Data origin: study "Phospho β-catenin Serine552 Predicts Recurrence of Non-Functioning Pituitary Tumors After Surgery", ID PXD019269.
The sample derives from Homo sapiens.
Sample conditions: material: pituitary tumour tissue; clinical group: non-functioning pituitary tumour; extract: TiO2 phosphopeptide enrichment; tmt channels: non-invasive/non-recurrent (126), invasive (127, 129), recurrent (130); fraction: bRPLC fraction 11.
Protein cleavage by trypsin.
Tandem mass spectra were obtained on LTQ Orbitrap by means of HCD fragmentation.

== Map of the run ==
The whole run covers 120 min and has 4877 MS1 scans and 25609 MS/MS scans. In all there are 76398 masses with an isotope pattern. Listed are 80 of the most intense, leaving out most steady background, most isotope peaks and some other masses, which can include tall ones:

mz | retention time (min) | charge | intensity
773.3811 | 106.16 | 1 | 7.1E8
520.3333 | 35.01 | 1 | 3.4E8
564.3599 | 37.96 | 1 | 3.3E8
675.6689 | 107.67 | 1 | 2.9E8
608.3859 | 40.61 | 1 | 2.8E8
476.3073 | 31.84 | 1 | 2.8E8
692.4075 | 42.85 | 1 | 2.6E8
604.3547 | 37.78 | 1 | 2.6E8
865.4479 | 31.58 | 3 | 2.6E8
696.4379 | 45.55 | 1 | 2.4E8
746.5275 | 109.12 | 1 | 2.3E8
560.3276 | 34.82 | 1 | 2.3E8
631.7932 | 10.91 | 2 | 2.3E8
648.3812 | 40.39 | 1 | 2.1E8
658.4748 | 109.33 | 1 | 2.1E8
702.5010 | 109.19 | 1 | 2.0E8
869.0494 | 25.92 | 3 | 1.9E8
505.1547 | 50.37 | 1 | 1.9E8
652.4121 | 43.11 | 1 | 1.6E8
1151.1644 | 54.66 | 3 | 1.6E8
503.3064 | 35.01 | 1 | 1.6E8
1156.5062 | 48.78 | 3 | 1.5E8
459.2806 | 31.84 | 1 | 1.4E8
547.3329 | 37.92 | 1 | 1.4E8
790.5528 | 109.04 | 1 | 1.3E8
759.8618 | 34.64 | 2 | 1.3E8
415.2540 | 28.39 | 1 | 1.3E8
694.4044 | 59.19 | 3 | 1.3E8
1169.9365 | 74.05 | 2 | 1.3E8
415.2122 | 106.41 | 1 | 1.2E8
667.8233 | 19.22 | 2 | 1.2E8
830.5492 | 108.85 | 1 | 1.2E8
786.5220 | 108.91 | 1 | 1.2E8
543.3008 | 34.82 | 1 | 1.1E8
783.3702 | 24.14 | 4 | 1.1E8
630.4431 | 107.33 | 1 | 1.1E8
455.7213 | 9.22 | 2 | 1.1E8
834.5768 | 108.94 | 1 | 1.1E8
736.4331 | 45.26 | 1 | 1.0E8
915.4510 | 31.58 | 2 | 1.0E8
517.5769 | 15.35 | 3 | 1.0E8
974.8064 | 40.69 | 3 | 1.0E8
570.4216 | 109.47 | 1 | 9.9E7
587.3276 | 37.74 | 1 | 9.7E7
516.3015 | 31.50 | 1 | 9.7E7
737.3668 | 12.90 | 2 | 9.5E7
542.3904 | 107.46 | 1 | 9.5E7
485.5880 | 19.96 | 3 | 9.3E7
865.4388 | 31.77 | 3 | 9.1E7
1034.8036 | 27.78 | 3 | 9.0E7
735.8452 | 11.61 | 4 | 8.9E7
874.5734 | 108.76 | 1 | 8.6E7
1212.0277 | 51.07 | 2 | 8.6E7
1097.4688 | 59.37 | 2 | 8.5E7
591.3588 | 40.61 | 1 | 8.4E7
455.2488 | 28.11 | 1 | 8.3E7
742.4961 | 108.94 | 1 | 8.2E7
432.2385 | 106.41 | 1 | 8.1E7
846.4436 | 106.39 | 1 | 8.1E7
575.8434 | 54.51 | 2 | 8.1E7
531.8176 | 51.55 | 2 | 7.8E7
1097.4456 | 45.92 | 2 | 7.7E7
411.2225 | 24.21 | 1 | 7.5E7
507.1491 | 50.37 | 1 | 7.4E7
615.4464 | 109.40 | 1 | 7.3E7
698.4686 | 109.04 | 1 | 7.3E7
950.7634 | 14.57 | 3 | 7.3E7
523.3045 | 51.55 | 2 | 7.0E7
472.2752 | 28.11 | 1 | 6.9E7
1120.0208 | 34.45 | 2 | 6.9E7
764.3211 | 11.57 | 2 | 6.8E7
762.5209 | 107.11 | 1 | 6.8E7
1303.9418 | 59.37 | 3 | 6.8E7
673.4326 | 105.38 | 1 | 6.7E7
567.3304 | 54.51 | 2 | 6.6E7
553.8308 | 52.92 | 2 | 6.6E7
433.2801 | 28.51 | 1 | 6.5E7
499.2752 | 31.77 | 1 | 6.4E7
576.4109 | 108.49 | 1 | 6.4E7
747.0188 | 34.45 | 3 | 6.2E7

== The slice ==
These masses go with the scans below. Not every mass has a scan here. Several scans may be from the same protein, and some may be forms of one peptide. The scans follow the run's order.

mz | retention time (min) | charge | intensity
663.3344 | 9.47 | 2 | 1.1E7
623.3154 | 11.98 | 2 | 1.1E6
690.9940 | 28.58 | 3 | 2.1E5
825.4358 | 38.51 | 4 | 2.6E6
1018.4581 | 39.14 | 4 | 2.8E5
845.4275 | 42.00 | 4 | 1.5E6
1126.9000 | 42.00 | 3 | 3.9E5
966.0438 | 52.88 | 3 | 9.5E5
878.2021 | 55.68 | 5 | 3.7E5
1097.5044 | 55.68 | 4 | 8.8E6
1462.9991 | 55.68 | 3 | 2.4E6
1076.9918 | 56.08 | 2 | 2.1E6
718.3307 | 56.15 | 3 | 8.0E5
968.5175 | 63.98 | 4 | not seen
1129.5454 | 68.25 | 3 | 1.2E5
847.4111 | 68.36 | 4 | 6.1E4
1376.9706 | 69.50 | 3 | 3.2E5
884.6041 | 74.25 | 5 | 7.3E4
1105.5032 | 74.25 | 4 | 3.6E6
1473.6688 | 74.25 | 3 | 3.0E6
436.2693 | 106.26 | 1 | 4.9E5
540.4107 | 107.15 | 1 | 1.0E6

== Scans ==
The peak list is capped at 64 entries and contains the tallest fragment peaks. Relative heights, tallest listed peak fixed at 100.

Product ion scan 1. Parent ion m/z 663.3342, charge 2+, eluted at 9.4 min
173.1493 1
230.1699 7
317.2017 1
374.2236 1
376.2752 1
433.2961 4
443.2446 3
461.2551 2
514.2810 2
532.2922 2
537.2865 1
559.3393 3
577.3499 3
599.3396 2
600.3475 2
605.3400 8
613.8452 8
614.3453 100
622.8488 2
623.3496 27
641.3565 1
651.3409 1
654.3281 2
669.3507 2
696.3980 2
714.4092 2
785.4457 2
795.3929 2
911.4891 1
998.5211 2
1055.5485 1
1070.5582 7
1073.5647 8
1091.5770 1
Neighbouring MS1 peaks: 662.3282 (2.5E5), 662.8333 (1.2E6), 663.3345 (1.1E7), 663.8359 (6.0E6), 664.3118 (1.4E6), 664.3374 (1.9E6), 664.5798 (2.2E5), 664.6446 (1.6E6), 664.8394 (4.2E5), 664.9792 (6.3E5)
Match: (+229.16)-SGSAHGS(+79.97)GK(+229.16)
Confidence: 55%
Could also be: (+229.16)-SGS(+79.97)AHGSGK(+229.16), 45%
Localization is not certain.
What each peak is under the best match:
parent-H3PO4(2+): 614.3453
intact tag: 230.1699
y2: 433.2961
y4-H3PO4: 559.3393
b3-H2O: 443.2446
b4: 532.2922
b5: 669.3507
parent-H2O(2+): 654.3281
b7-H3PO4: 795.3929
b3: 461.2551
b4-H2O: 514.2810
y5-H3PO4: 696.3980
b1: 317.2017
b2: 374.2236
y8-H3PO4: 911.4891
y1: 376.2752
b5-H2O: 651.3409
a5: 641.3565

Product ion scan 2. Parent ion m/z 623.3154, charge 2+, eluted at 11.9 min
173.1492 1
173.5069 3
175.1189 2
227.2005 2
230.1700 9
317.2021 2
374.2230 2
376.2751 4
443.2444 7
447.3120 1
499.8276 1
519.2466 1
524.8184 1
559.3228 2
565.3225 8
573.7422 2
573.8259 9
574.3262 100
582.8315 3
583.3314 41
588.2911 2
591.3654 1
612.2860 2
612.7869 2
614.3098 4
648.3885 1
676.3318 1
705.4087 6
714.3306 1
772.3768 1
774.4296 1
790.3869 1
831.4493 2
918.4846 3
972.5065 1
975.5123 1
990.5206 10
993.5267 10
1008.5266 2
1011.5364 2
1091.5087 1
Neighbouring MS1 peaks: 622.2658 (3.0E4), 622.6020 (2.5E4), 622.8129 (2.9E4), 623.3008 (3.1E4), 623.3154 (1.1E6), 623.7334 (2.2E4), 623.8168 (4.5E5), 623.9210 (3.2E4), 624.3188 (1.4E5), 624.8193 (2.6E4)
Match: (+229.16)-SGS(+79.97)GGGSAK(+229.16)
Confidence: 99%
What each peak is:
parent-H3PO4(2+): 574.3262
intact tag: 230.1700
b3-H3PO4: 443.2444
y6: 705.4087
y1: 376.2751
parent-H2O(2+): 614.3098
b1: 317.2021
b2: 374.2230
y8-H3PO4: 831.4493
y2: 447.3120
y7-H3PO4: 774.4296
y4: 591.3654
y5: 648.3885
b8-H3PO4: 772.3768

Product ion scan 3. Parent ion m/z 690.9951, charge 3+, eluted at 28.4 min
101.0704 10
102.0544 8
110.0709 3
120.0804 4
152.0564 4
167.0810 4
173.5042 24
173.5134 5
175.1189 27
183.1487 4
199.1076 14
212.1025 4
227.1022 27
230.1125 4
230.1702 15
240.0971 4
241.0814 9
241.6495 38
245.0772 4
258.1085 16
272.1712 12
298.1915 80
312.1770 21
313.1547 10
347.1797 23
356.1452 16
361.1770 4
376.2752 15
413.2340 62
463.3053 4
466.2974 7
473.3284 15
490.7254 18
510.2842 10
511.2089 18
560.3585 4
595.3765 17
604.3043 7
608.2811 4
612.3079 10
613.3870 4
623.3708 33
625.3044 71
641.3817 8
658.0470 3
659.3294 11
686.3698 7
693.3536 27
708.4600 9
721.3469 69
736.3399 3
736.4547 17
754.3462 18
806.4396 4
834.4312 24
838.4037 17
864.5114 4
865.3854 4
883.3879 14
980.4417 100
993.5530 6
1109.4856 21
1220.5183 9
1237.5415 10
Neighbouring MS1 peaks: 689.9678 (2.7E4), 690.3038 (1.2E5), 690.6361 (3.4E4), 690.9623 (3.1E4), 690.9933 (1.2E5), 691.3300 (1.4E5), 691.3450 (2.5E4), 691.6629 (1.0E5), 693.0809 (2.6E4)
Match: (+229.16)-GGS(+79.97)PIIQEPEEPSEHR
Confidence: 99%
What each peak is:
y8: 980.4417
y5: 625.3044
b5: 721.3469
b3-H3PO4: 413.2340
b5-H3PO4: 623.3708
y1: 175.1189
a5: 693.3536
internal EP: 227.1022
b6: 834.4312
y2: 312.1770
y9: 1109.4856
y8(2+): 490.7254
b3: 511.2089
y6: 754.3462
b6-H3PO4: 736.4547
internal QE: 258.1085
internal EPE: 356.1452
intact tag: 230.1702
y7: 883.3879
internal EP-CO: 199.1076
y10: 1237.5415
Imm-Q: 101.0704
y5(2+): 313.1547
b4-H3PO4: 510.2842
y10-NH3: 1220.5183
Imm-E: 102.0544
b8-H3PO4: 993.5530
a6: 806.4396
internal QE-H2O: 240.0971
b7-H3PO4: 864.5114
y5-NH3: 608.2811
y7-H2O: 865.3854
internal QE-CO: 230.1125
y6-H2O: 736.3399
Imm-H: 110.0709

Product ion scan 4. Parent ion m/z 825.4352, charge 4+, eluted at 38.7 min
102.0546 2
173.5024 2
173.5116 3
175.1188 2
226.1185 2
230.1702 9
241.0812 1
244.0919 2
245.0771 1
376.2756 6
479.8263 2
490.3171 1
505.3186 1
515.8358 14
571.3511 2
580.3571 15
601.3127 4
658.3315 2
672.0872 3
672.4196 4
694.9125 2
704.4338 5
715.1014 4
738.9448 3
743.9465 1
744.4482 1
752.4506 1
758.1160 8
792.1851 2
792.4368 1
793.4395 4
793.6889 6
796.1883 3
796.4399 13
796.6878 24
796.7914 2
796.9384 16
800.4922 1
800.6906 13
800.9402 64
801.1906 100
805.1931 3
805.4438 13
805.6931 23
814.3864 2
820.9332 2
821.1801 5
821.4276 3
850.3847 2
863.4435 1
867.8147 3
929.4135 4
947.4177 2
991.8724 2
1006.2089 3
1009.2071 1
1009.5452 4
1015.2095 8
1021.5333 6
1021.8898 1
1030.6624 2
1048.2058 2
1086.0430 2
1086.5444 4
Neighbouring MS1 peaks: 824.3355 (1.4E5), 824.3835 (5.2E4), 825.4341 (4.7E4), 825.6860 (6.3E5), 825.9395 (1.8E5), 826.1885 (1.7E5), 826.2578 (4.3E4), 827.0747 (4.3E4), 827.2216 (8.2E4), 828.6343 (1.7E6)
Match: (+229.16)-GNAEGS(+79.97)SDEEGK(+229.16)LVIDEPAK(+229.16)EK(+229.16)
Confidence: 55%
Could also be: (+229.16)-GNAEGSS(+79.97)DEEGK(+229.16)LVIDEPAK(+229.16)EK(+229.16), 45%
Localization is not certain.
What each peak is under the best match:
parent-H3PO4(4+) isotope: 801.1906
parent-H3PO4(4+): 800.9402
y6(2+): 580.3571
y5(2+): 515.8358
intact tag: 230.1702
y14(3+): 758.1160
y1: 376.2756
b16-H3PO4(2+): 1021.5333
parent-NH3(4+): 821.1801
y12(3+) isotope: 672.4196
b17-H3PO4(2+) isotope: 1086.5444
y13(3+): 715.1014
b4: 601.3127
b8-H3PO4: 929.4135
y12(3+): 672.0872
parent-NH3(4+) isotope: 821.4276
b17-H3PO4(2+): 1086.0430
y6-H2O(2+): 571.3511
parent-H2O(4+): 820.9332
b7-H3PO4: 814.3864
y5: 1030.6624
b12(2+): 850.3847
b5: 658.3315
Imm-E: 102.0546
y9(2+) isotope: 744.4482
y9(2+): 743.9465
y2: 505.3186
y10(2+): 800.4922

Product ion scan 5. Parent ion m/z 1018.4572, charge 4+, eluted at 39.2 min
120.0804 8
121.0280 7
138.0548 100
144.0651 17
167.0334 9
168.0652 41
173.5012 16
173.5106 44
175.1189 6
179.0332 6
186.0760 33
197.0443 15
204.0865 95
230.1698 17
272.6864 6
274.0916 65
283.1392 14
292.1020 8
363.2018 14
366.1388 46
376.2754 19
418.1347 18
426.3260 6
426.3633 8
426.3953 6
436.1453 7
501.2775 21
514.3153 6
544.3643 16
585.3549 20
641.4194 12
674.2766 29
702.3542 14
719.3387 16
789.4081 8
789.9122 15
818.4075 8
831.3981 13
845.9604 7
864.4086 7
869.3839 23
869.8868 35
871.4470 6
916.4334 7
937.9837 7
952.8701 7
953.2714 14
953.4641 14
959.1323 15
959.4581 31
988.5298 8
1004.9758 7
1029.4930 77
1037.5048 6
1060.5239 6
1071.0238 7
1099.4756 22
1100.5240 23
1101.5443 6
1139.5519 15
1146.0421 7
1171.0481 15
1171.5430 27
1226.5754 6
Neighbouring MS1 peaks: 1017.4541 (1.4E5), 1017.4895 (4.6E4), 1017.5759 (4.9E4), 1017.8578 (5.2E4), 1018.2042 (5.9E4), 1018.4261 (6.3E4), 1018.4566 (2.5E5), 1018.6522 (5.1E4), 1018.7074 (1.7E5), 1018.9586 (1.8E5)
Match: (+229.16)-DTGSEVPS(+79.97)GSGHGPC(+57.02)TPPPAPANFEDVAPTGSGEPGATR isolated at M+1
Confidence: 25%
Could also be: (+229.16)-DTGSEVPSGSGHGPC(+57.02)T(+79.97)PPPAPANFEDVAPTGSGEPGATR isolated at M+1, 15%; (+229.16)-DTGSEVPSGS(+79.97)GHGPC(+57.02)TPPPAPANFEDVAPTGSGEPGATR isolated at M+1, 15%
Localization is not certain.
What each peak is under the best match:
y11: 1029.4930
b16-H3PO4(2+) isotope: 869.8868
b16-H3PO4(2+): 869.3839
y12: 1100.5240
b20(2+): 1099.4756
y5: 501.2775
intact tag: 230.1698
b5: 719.3387
y9: 831.3981
b6: 818.4075
Imm-F: 120.0804
y1: 175.1189

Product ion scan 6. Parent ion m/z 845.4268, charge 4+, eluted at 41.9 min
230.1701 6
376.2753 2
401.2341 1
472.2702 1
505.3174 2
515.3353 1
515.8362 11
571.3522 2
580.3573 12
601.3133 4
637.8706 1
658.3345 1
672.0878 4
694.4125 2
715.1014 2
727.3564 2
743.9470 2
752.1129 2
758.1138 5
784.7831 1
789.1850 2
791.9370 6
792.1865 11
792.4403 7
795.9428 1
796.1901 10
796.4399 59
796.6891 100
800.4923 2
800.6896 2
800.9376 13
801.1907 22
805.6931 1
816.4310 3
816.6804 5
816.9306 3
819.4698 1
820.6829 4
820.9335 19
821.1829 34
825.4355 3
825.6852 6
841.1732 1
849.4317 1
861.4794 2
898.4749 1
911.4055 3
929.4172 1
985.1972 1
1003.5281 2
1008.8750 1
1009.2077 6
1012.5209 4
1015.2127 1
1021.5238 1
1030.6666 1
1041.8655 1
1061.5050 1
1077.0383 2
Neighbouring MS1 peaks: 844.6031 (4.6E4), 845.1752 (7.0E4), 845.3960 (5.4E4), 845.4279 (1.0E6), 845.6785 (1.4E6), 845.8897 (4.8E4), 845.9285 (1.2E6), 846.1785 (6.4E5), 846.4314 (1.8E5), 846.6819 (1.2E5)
Match: (+229.16)-GNAEGS(+79.97)S(+79.97)DEEGK(+229.16)LVIDEPAK(+229.16)EK(+229.16)
Confidence: 99%
What each peak is:
parent-H3PO4(4+) isotope: 821.1829
parent-H3PO4(4+): 820.9335
y6(2+): 580.3573
y5(2+): 515.8362
intact tag: 230.1701
y14(3+): 758.1138
y12(3+): 672.0878
b4: 601.3133
y13(3+): 715.1014
y8(2+): 694.4125
y6-H2O(2+): 571.3522
y9(2+): 743.9470
y1: 376.2753
y10(2+): 800.4923
b6-H3PO4: 727.3564
y2: 505.3174
y7(2+): 637.8706
b2: 401.2341
y5: 1030.6666
b3: 472.2702
parent-NH3(4+): 841.1732
b16-H3PO4(2+): 1061.5050
b5: 658.3345

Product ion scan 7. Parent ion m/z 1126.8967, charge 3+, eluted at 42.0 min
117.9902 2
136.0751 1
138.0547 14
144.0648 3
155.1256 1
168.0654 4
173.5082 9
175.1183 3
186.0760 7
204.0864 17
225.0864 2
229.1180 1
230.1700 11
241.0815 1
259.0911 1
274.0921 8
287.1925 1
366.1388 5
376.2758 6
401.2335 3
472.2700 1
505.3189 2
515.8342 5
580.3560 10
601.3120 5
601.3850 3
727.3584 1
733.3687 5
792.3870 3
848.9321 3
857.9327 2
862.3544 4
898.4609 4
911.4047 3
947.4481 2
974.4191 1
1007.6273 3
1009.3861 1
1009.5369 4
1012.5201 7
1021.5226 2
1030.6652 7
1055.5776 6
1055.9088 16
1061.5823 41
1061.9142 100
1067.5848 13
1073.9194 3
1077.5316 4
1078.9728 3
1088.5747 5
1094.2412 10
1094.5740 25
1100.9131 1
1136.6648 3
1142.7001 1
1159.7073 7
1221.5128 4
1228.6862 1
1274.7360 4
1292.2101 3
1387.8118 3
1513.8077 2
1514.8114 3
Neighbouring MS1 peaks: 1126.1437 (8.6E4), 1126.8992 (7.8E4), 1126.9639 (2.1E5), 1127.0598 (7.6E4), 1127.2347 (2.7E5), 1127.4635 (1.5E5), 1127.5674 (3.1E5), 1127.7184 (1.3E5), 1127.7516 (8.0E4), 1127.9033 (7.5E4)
The same neutral mass as scan 6, in a different charge state and at about the same time. The peaks in common include scan 6's b2, b3, b4, y1, y2, y5, y5(2+) and y6(2+).
Match: (+229.16)-GNAEGS(+79.97)S(+79.97)DEEGK(+229.16)LVIDEPAK(+229.16)EK(+229.16)
Confidence: 99%
What each peak is:
parent-H3PO4(3+) isotope: 1094.5740
intact tag: 230.1700
y6(2+): 580.3560
parent-H3PO4(3+): 1094.2412
y5: 1030.6652
y6: 1159.7073
y1: 376.2758
y5(2+): 515.8342
b4: 601.3120
y7: 1274.7360
y12(2+): 1007.6273
y14(2+): 1136.6648
b2: 401.2335
y8: 1387.8118
y2: 505.3189
b14-H3PO4(2+): 947.4481
b6-H3PO4: 727.3584
y16-H3PO4(2+): 1228.6862
b8-H3PO4: 1009.3861
b3: 472.2700
b1: 287.1925

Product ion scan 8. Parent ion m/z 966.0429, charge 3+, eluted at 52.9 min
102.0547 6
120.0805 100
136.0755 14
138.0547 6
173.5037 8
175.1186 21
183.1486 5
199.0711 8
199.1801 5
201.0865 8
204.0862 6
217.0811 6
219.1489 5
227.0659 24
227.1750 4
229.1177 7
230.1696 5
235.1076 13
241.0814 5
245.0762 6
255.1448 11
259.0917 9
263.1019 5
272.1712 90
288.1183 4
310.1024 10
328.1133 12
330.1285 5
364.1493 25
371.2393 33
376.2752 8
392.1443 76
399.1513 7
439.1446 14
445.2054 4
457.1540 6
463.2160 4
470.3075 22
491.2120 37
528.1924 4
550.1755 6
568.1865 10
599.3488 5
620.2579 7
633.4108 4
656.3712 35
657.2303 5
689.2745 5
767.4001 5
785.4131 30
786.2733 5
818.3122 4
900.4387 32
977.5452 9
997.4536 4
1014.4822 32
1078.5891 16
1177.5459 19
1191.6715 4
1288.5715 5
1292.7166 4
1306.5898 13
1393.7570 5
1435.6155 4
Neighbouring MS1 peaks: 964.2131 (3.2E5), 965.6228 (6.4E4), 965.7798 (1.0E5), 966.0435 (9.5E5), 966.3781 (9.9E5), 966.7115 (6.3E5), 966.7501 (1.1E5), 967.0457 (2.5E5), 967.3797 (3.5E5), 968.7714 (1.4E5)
Match: (+42.01)-SDFVESEAEES(+79.97)EEEYNDEGEVVPR
Confidence: 50%
Could also be: (+42.01)-SDFVES(+79.97)EAEESEEEYNDEGEVVPR, 50%
Localization is not certain.
What each peak is under the best match:
Imm-F: 120.0805
y2: 272.1712
b3: 392.1443
b4: 491.2120
y6: 656.3712
y3: 371.2393
y8: 900.4387
y9: 1014.4822
y7: 785.4131
a3: 364.1493
b2-H2O: 227.0659
y4: 470.3075
y1: 175.1186
y10: 1177.5459
Imm-Y: 136.0755
internal DF-CO: 235.1076
y11: 1306.5898
y2-NH3: 255.1448
internal EE: 259.0917
internal EA: 201.0865
b5: 620.2579
internal VE: 229.1177
a2: 217.0811
a1: 102.0547
b2: 245.0762
internal EE-H2O: 241.0814
internal EAE: 330.1285
b6-H2O: 689.2745
y7-H2O: 767.4001
y11-H2O: 1288.5715
y5: 599.3488
internal DF: 263.1019
b7-H2O: 818.3122
internal SEA: 288.1183
y9-NH3: 997.4536
a4: 463.2160

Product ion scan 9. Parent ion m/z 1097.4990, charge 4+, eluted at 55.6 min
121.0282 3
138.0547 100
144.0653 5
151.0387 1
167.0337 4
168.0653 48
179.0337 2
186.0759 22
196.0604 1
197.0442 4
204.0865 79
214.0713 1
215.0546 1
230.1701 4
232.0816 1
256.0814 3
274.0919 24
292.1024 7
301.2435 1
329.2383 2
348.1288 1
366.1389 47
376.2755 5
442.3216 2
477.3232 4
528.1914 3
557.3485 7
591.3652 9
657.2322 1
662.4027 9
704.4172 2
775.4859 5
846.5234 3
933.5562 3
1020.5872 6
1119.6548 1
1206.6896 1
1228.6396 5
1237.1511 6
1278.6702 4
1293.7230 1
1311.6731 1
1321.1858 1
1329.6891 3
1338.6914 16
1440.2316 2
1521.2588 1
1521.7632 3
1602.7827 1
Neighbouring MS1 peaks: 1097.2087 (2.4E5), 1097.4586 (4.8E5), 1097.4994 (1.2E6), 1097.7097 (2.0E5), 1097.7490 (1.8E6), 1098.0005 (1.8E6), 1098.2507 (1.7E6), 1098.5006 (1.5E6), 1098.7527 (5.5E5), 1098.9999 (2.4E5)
Match: (+229.16)-VIDFN(+1913.68)C(+57.02)TTSSVSSALANTK(+229.16)
Confidence: 90%
What each peak is:
HexNAc fragment oxonium: 138.0547
HexNAc oxonium: 204.0865
HexNAc-2H2O oxonium: 168.0653
HexHexNAc oxonium: 366.1389
NeuAc-H2O oxonium: 274.0919
HexNAc-H2O oxonium: 186.0759
Y1(2+): 1338.6914
y4: 662.4027
y3: 591.3652
b3: 557.3485
NeuAc oxonium: 292.1024
Y0(2+): 1237.1511
y8: 1020.5872
HexNAc fragment oxonium: 144.0653
y1: 376.2755
y5: 775.4859
y2: 477.3232
intact tag: 230.1701
y7: 933.5562
Y3(2+) isotope: 1521.7632
Hex2HexNAc oxonium: 528.1914
y6: 846.5234
b1: 329.2383
Y2(2+): 1440.2316
b2: 442.3216
b4: 704.4172
y11: 1293.7230
y10: 1206.6896
HexHexNAcNeuAc oxonium: 657.2322
Y3(2+): 1521.2588
y9: 1119.6548
a1: 301.2435

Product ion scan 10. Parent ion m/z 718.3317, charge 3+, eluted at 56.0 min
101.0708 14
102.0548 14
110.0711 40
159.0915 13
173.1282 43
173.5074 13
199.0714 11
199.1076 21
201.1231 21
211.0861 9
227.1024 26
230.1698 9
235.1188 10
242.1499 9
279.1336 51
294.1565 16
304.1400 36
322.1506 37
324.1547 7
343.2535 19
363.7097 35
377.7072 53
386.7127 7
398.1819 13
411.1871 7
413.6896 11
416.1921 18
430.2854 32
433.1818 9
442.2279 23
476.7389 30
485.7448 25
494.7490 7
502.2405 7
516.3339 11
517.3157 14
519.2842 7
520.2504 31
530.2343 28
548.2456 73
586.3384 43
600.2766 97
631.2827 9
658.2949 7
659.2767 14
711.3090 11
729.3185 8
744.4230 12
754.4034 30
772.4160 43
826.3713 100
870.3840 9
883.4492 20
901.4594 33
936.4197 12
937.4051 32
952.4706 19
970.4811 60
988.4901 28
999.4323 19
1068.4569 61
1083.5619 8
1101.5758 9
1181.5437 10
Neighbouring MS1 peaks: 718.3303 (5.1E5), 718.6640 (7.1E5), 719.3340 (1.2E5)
Match: (+229.16)-LSSS(+79.97)WESLQPEPSHPY
Confidence: 95%
Could also be: (+229.16)-LSS(+79.97)SWESLQPEPSHPY, 5%
Localization is not certain.
What each peak is under the best match:
y7: 826.3713
y5: 600.2766
internal PEPSH: 548.2456
b7-H2O: 1068.4569
y2: 279.1336
internal SL-CO: 173.1282
b5-H3PO4: 772.4160
b4-H3PO4: 586.3384
Imm-H: 110.0711
internal PSH: 322.1506
internal PSH-H2O: 304.1400
b6-H3PO4: 901.4594
y8-NH3: 937.4051
b2: 430.2854
b7-H3PO4: 988.4901
internal PE: 227.1024
internal PE-CO: 199.1076
internal SL: 201.1231
b6: 999.4323
b1: 343.2535
y3: 416.1921
Imm-Q: 101.0708
b3: 517.3157
Imm-E: 102.0548
y3-H2O: 398.1819
Imm-W: 159.0915
y8-H2O: 936.4197
y7(2+): 413.6896
y6-H2O: 711.3090
b8-H2O: 1181.5437
internal HP: 235.1188
internal LQ: 242.1499
b8-H3PO4: 1101.5758
intact tag: 230.1698
y6: 729.3185
internal PEP: 324.1547
internal PEPS: 411.1871

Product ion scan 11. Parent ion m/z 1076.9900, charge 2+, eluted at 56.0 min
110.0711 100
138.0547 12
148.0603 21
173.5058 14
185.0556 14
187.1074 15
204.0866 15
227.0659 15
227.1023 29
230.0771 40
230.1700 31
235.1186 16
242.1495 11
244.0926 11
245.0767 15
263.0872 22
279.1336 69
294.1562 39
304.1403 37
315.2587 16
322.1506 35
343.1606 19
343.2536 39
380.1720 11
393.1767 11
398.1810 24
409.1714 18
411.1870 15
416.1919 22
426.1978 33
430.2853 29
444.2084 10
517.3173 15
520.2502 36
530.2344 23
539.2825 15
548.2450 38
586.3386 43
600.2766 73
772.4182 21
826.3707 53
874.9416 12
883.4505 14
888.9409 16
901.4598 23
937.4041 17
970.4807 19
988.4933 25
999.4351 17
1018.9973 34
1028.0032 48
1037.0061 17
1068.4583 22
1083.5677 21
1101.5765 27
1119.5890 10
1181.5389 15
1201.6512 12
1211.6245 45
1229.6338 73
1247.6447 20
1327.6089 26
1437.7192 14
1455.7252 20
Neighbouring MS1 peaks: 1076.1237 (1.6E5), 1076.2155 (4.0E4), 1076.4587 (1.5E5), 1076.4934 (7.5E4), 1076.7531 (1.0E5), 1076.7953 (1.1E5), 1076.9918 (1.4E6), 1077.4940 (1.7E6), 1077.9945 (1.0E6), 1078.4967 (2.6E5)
Same neutral mass as scan 10, in a different charge state and at about the same time. Recurring here: that scan's b1, b2, b3, b6, y2, y3, y5 and y7.
Match: (+229.16)-LSSS(+79.97)WESLQPEPSHPY
Confidence: 95%
What each peak is:
Imm-H: 110.0711
b9-H3PO4: 1229.6338
y5: 600.2766
y2: 279.1336
y7: 826.3707
parent-H3PO4(2+): 1028.0032
b4-H3PO4: 586.3386
b1: 343.2536
internal PEPSH: 548.2450
internal PSH-H2O: 304.1403
internal PSH: 322.1506
intact tag: 230.1700
b2: 430.2853
internal PE: 227.1023
b8-H3PO4: 1101.5765
b9: 1327.6089
b7-H3PO4: 988.4933
y3-H2O: 398.1810
b6-H3PO4: 901.4598
b7-H2O: 1068.4583
y3: 416.1919
b5-H3PO4: 772.4182
b11-H3PO4: 1455.7252
b6: 999.4351
y8-NH3: 937.4041
internal HP: 235.1186
b14-H3PO4(2+): 888.9409
a1: 315.2587
b8-H2O: 1181.5389
internal PEPS: 411.1870
b3: 517.3173
internal LQ: 242.1495

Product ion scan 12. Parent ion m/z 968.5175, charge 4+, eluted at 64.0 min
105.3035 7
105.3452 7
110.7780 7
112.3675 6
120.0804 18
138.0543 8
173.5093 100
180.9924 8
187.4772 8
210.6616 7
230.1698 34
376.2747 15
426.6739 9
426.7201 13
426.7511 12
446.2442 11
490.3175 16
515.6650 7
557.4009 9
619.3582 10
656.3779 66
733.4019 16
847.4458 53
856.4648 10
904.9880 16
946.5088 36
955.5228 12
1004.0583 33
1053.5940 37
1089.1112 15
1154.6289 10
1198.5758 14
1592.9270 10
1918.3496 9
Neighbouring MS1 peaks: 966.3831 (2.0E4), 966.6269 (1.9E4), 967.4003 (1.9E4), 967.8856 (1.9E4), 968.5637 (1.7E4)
Match: (+229.16)-SEPIPESNDGPVK(+229.16)VVVAENFDEIVNNENK(+229.16) isolated at M+1
Confidence: 90%
What each peak is:
b4: 656.3779
y5: 847.4458
b16(2+): 1053.5940
y6: 946.5088
intact tag: 230.1698
b15(2+): 1004.0583
Imm-F: 120.0804
y4: 733.4019
y2: 490.3175
b13(2+): 904.9880
y1: 376.2747
b17(2+): 1089.1112
b9: 1198.5758
b2: 446.2442
y3: 619.3582

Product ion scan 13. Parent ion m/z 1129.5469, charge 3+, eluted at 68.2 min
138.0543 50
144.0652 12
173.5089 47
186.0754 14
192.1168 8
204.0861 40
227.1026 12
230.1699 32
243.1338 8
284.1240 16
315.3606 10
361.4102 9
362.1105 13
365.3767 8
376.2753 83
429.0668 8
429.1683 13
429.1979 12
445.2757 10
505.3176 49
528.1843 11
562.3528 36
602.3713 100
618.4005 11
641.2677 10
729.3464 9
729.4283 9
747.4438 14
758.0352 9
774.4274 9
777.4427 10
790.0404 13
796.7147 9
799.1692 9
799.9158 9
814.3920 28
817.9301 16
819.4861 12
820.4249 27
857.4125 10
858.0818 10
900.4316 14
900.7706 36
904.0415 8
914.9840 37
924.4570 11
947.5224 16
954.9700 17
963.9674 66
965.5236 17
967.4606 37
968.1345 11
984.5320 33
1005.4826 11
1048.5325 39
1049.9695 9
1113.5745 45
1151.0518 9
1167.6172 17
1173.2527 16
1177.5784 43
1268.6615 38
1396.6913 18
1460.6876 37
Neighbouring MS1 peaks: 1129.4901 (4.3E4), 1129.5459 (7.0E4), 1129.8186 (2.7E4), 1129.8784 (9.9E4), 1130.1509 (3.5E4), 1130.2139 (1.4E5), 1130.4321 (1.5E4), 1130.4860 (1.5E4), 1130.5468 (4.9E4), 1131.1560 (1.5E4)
Match: (+229.16)-GWM(+15.99)SILDEPGEPPS(+79.97)PSLTTTSTSQWK(+229.16)
Confidence: 70%
Could also be: (+229.16)-GWM(+15.99)SILDEPGEPPSPS(+79.97)LTTTSTSQWK(+229.16), 20%
Localization is not certain.
What each peak is under the best match:
y1: 376.2753
y15(2+): 963.9674
b8-CH4SO: 1113.5745
b8: 1177.5784
b7: 1048.5325
y9: 1268.6615
b11: 1460.6876
y15-H3PO4(2+): 914.9840
y2: 562.3528
b7-CH4SO: 984.5320
intact tag: 230.1699
b5: 820.4249
b11-CH4SO: 1396.6913
y15-H2O(2+): 954.9700
y6: 965.5236
y8: 1167.6172
y13-H3PO4(2+): 817.9301
y6-H2O: 947.5224
internal EPG: 284.1240
internal PPS(+79.97): 362.1105
a2: 445.2757
y4: 777.4427

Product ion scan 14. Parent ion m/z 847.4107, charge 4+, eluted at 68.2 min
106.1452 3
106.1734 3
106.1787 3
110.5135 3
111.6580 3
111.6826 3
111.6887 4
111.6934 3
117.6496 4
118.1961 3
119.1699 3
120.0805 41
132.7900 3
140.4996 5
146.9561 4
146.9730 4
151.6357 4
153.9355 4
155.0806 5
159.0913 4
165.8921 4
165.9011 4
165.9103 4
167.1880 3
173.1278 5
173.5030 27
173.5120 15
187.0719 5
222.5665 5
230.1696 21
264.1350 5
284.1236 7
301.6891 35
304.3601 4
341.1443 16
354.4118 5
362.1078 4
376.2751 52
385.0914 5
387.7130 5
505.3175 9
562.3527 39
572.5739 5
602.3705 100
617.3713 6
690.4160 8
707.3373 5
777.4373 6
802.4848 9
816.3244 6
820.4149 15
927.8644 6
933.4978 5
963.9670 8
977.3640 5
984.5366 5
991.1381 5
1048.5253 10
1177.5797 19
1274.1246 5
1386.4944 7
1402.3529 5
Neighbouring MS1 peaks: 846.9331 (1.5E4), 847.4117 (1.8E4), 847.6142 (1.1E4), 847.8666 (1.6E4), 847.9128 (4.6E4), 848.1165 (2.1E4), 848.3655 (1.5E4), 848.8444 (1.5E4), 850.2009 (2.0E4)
Match: (+229.16)-GWM(+15.99)SILDEPGEPPS(+79.97)PSLTTTSTSQWK(+229.16)
Confidence: 40%
Could also be: (+229.16)-GWM(+15.99)SILDEPGEPPSPSLTTTS(+79.97)TSQWK(+229.16), 15%; (+229.16)-GWM(+15.99)SILDEPGEPPSPS(+79.97)LTTTSTSQWK(+229.16), 10%; (+229.16)-GWM(+15.99)SILDEPGEPPSPSLTTT(+79.97)STSQWK(+229.16), 10%
Localization is not certain.
What each peak is under the best match:
y1: 376.2751
y2: 562.3527
intact tag: 230.1696
b8: 1177.5797
b5: 820.4149
b7: 1048.5253
y3: 690.4160
y15(2+): 963.9670
internal EPG: 284.1236
y4: 777.4373
b6: 933.4978
b4: 707.3373
Imm-W: 159.0913
internal PPS(+79.97): 362.1078

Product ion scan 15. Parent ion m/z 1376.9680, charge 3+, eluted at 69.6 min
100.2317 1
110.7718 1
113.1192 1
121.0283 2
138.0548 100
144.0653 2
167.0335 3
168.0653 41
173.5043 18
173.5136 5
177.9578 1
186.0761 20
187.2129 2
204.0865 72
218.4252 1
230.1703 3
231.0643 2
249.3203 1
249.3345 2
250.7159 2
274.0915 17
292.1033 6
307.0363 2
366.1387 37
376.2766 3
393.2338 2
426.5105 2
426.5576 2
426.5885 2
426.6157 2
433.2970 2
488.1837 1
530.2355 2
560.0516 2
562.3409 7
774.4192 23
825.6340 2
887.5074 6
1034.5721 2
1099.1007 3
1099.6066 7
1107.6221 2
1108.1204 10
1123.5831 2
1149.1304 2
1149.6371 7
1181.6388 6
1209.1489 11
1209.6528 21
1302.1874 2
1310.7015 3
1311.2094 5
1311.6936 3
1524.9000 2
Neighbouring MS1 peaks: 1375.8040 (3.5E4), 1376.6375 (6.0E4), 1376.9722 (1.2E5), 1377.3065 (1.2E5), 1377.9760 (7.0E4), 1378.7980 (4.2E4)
Match: (+229.16)-YLGN(+1913.68)ATAIFFLPDEGK(+229.16) isolated at M+1
Confidence: 90%
What each peak is:
HexNAc fragment oxonium: 138.0548
HexNAc oxonium: 204.0865
HexNAc-2H2O oxonium: 168.0653
HexHexNAc oxonium: 366.1387
y5: 774.4192
Y1(2+) isotope: 1209.6528
HexNAc-H2O oxonium: 186.0761
NeuAc-H2O oxonium: 274.0915
Y1(2+): 1209.1489
Y0(2+) isotope: 1108.1204
y3: 562.3409
y6: 887.5074
y8: 1181.6388
NeuAc oxonium: 292.1033
intact tag: 230.1703
b10-NH3 isotope: 1311.6936
b10-NH3: 1310.7015
y1: 376.2766
b1: 393.2338
y2: 433.2970
HexNAc fragment oxonium: 144.0653
y7: 1034.5721
Y0(2+): 1107.6221

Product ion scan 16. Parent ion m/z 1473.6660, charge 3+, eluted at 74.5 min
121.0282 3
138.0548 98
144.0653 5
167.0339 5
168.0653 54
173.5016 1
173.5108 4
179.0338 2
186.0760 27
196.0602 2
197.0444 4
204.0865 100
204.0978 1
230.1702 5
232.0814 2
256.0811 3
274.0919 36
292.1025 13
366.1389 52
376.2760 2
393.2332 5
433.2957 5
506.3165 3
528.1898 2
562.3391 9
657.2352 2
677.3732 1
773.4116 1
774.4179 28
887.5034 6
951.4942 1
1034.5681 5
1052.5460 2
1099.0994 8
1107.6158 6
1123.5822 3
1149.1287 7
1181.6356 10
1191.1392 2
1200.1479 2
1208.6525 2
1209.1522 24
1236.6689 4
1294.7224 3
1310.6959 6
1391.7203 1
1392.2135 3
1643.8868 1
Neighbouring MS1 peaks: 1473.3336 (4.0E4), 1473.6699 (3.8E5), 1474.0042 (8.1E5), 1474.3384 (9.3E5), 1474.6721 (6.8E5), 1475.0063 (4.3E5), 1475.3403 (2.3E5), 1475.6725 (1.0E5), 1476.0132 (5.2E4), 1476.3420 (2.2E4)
Match: (+229.16)-YLGN(+2204.77)ATAIFFLPDEGK(+229.16)
Confidence: 90%
What each peak is:
HexNAc oxonium: 204.0865
HexNAc fragment oxonium: 138.0548
HexNAc-2H2O oxonium: 168.0653
HexHexNAc oxonium: 366.1389
NeuAc-H2O oxonium: 274.0919
y5: 774.4179
HexNAc-H2O oxonium: 186.0760
Y1(2+): 1209.1522
NeuAc oxonium: 292.1025
y8: 1181.6356
y3: 562.3391
y6: 887.5034
b10-NH3: 1310.6959
Y0(2+): 1107.6158
y2: 433.2957
intact tag: 230.1702
HexNAc fragment oxonium: 144.0653
y7: 1034.5681
b1: 393.2332
Y3(2+) isotope: 1392.2135
b2: 506.3165
y9: 1294.7224
HexHexNAcNeuAc oxonium: 657.2352
y1: 376.2760
Hex2HexNAc oxonium: 528.1898
Y3(2+): 1391.7203

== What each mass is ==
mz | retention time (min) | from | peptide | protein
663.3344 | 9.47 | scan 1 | (+229.16)-SGSAHGS(+79.97)GK(+229.16) (site uncertain) | TRA2B
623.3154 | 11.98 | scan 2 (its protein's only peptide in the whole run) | (+229.16)-SGS(+79.97)GGGSAK(+229.16) | WNK1 (rests on one peptide)
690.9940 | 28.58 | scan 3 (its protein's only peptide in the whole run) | (+229.16)-GGS(+79.97)PIIQEPEEPSEHR | ANK2 (rests on one peptide)
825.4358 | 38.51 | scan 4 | (+229.16)-GNAEGS(+79.97)SDEEGK(+229.16)LVIDEPAK(+229.16)EK(+229.16) (site uncertain) | HDGF
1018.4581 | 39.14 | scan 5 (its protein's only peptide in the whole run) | (+229.16)-DTGSEVPS(+79.97)GSGHGPC(+57.02)TPPPAPANFEDVAPTGSGEPGATR isolated at M+1 (only a guess) | SETD1A, if the peptide is right (rests on one peptide)
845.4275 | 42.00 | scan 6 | (+229.16)-GNAEGS(+79.97)S(+79.97)DEEGK(+229.16)LVIDEPAK(+229.16)EK(+229.16) | HDGF
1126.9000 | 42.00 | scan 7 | (+229.16)-GNAEGS(+79.97)S(+79.97)DEEGK(+229.16)LVIDEPAK(+229.16)EK(+229.16) | HDGF
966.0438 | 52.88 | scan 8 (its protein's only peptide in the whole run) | (+42.01)-SDFVESEAEES(+79.97)EEEYNDEGEVVPR (site uncertain) | SUPT6H (rests on one peptide)
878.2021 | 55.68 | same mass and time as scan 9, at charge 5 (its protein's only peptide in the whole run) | (+229.16)-VIDFN(+1913.68)C(+57.02)TTSSVSSALANTK(+229.16) | HRG (rests on one peptide)
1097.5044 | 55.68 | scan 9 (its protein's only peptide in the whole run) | (+229.16)-VIDFN(+1913.68)C(+57.02)TTSSVSSALANTK(+229.16) | HRG (rests on one peptide)
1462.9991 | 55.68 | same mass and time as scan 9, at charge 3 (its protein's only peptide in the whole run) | (+229.16)-VIDFN(+1913.68)C(+57.02)TTSSVSSALANTK(+229.16) | HRG (rests on one peptide)
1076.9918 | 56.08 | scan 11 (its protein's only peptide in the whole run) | (+229.16)-LSSS(+79.97)WESLQPEPSHPY | SPTB (rests on one peptide)
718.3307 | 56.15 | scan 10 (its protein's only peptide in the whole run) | (+229.16)-LSSS(+79.97)WESLQPEPSHPY (site uncertain) | SPTB (rests on one peptide)
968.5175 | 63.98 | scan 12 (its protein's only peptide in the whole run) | (+229.16)-SEPIPESNDGPVK(+229.16)VVVAENFDEIVNNENK(+229.16) isolated at M+1 | PDIA3 (rests on one peptide)
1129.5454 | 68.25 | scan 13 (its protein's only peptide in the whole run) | (+229.16)-GWM(+15.99)SILDEPGEPPS(+79.97)PSLTTTSTSQWK(+229.16) (site uncertain) | TRIOBP (rests on one peptide)
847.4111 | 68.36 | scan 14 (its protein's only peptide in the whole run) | (+229.16)-GWM(+15.99)SILDEPGEPPS(+79.97)PSLTTTSTSQWK(+229.16) (only a guess) | TRIOBP, if the peptide is right (rests on one peptide)
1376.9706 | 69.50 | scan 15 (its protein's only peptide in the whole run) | (+229.16)-YLGN(+1913.68)ATAIFFLPDEGK(+229.16) isolated at M+1 | SERPINA1 (rests on one peptide)
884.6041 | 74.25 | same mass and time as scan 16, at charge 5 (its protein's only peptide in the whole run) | (+229.16)-YLGN(+2204.77)ATAIFFLPDEGK(+229.16) | SERPINA1 (rests on one peptide)
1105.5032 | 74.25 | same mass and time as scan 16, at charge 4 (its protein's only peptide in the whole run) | (+229.16)-YLGN(+2204.77)ATAIFFLPDEGK(+229.16) | SERPINA1 (rests on one peptide)
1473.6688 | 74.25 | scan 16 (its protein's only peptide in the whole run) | (+229.16)-YLGN(+2204.77)ATAIFFLPDEGK(+229.16) | SERPINA1 (rests on one peptide)
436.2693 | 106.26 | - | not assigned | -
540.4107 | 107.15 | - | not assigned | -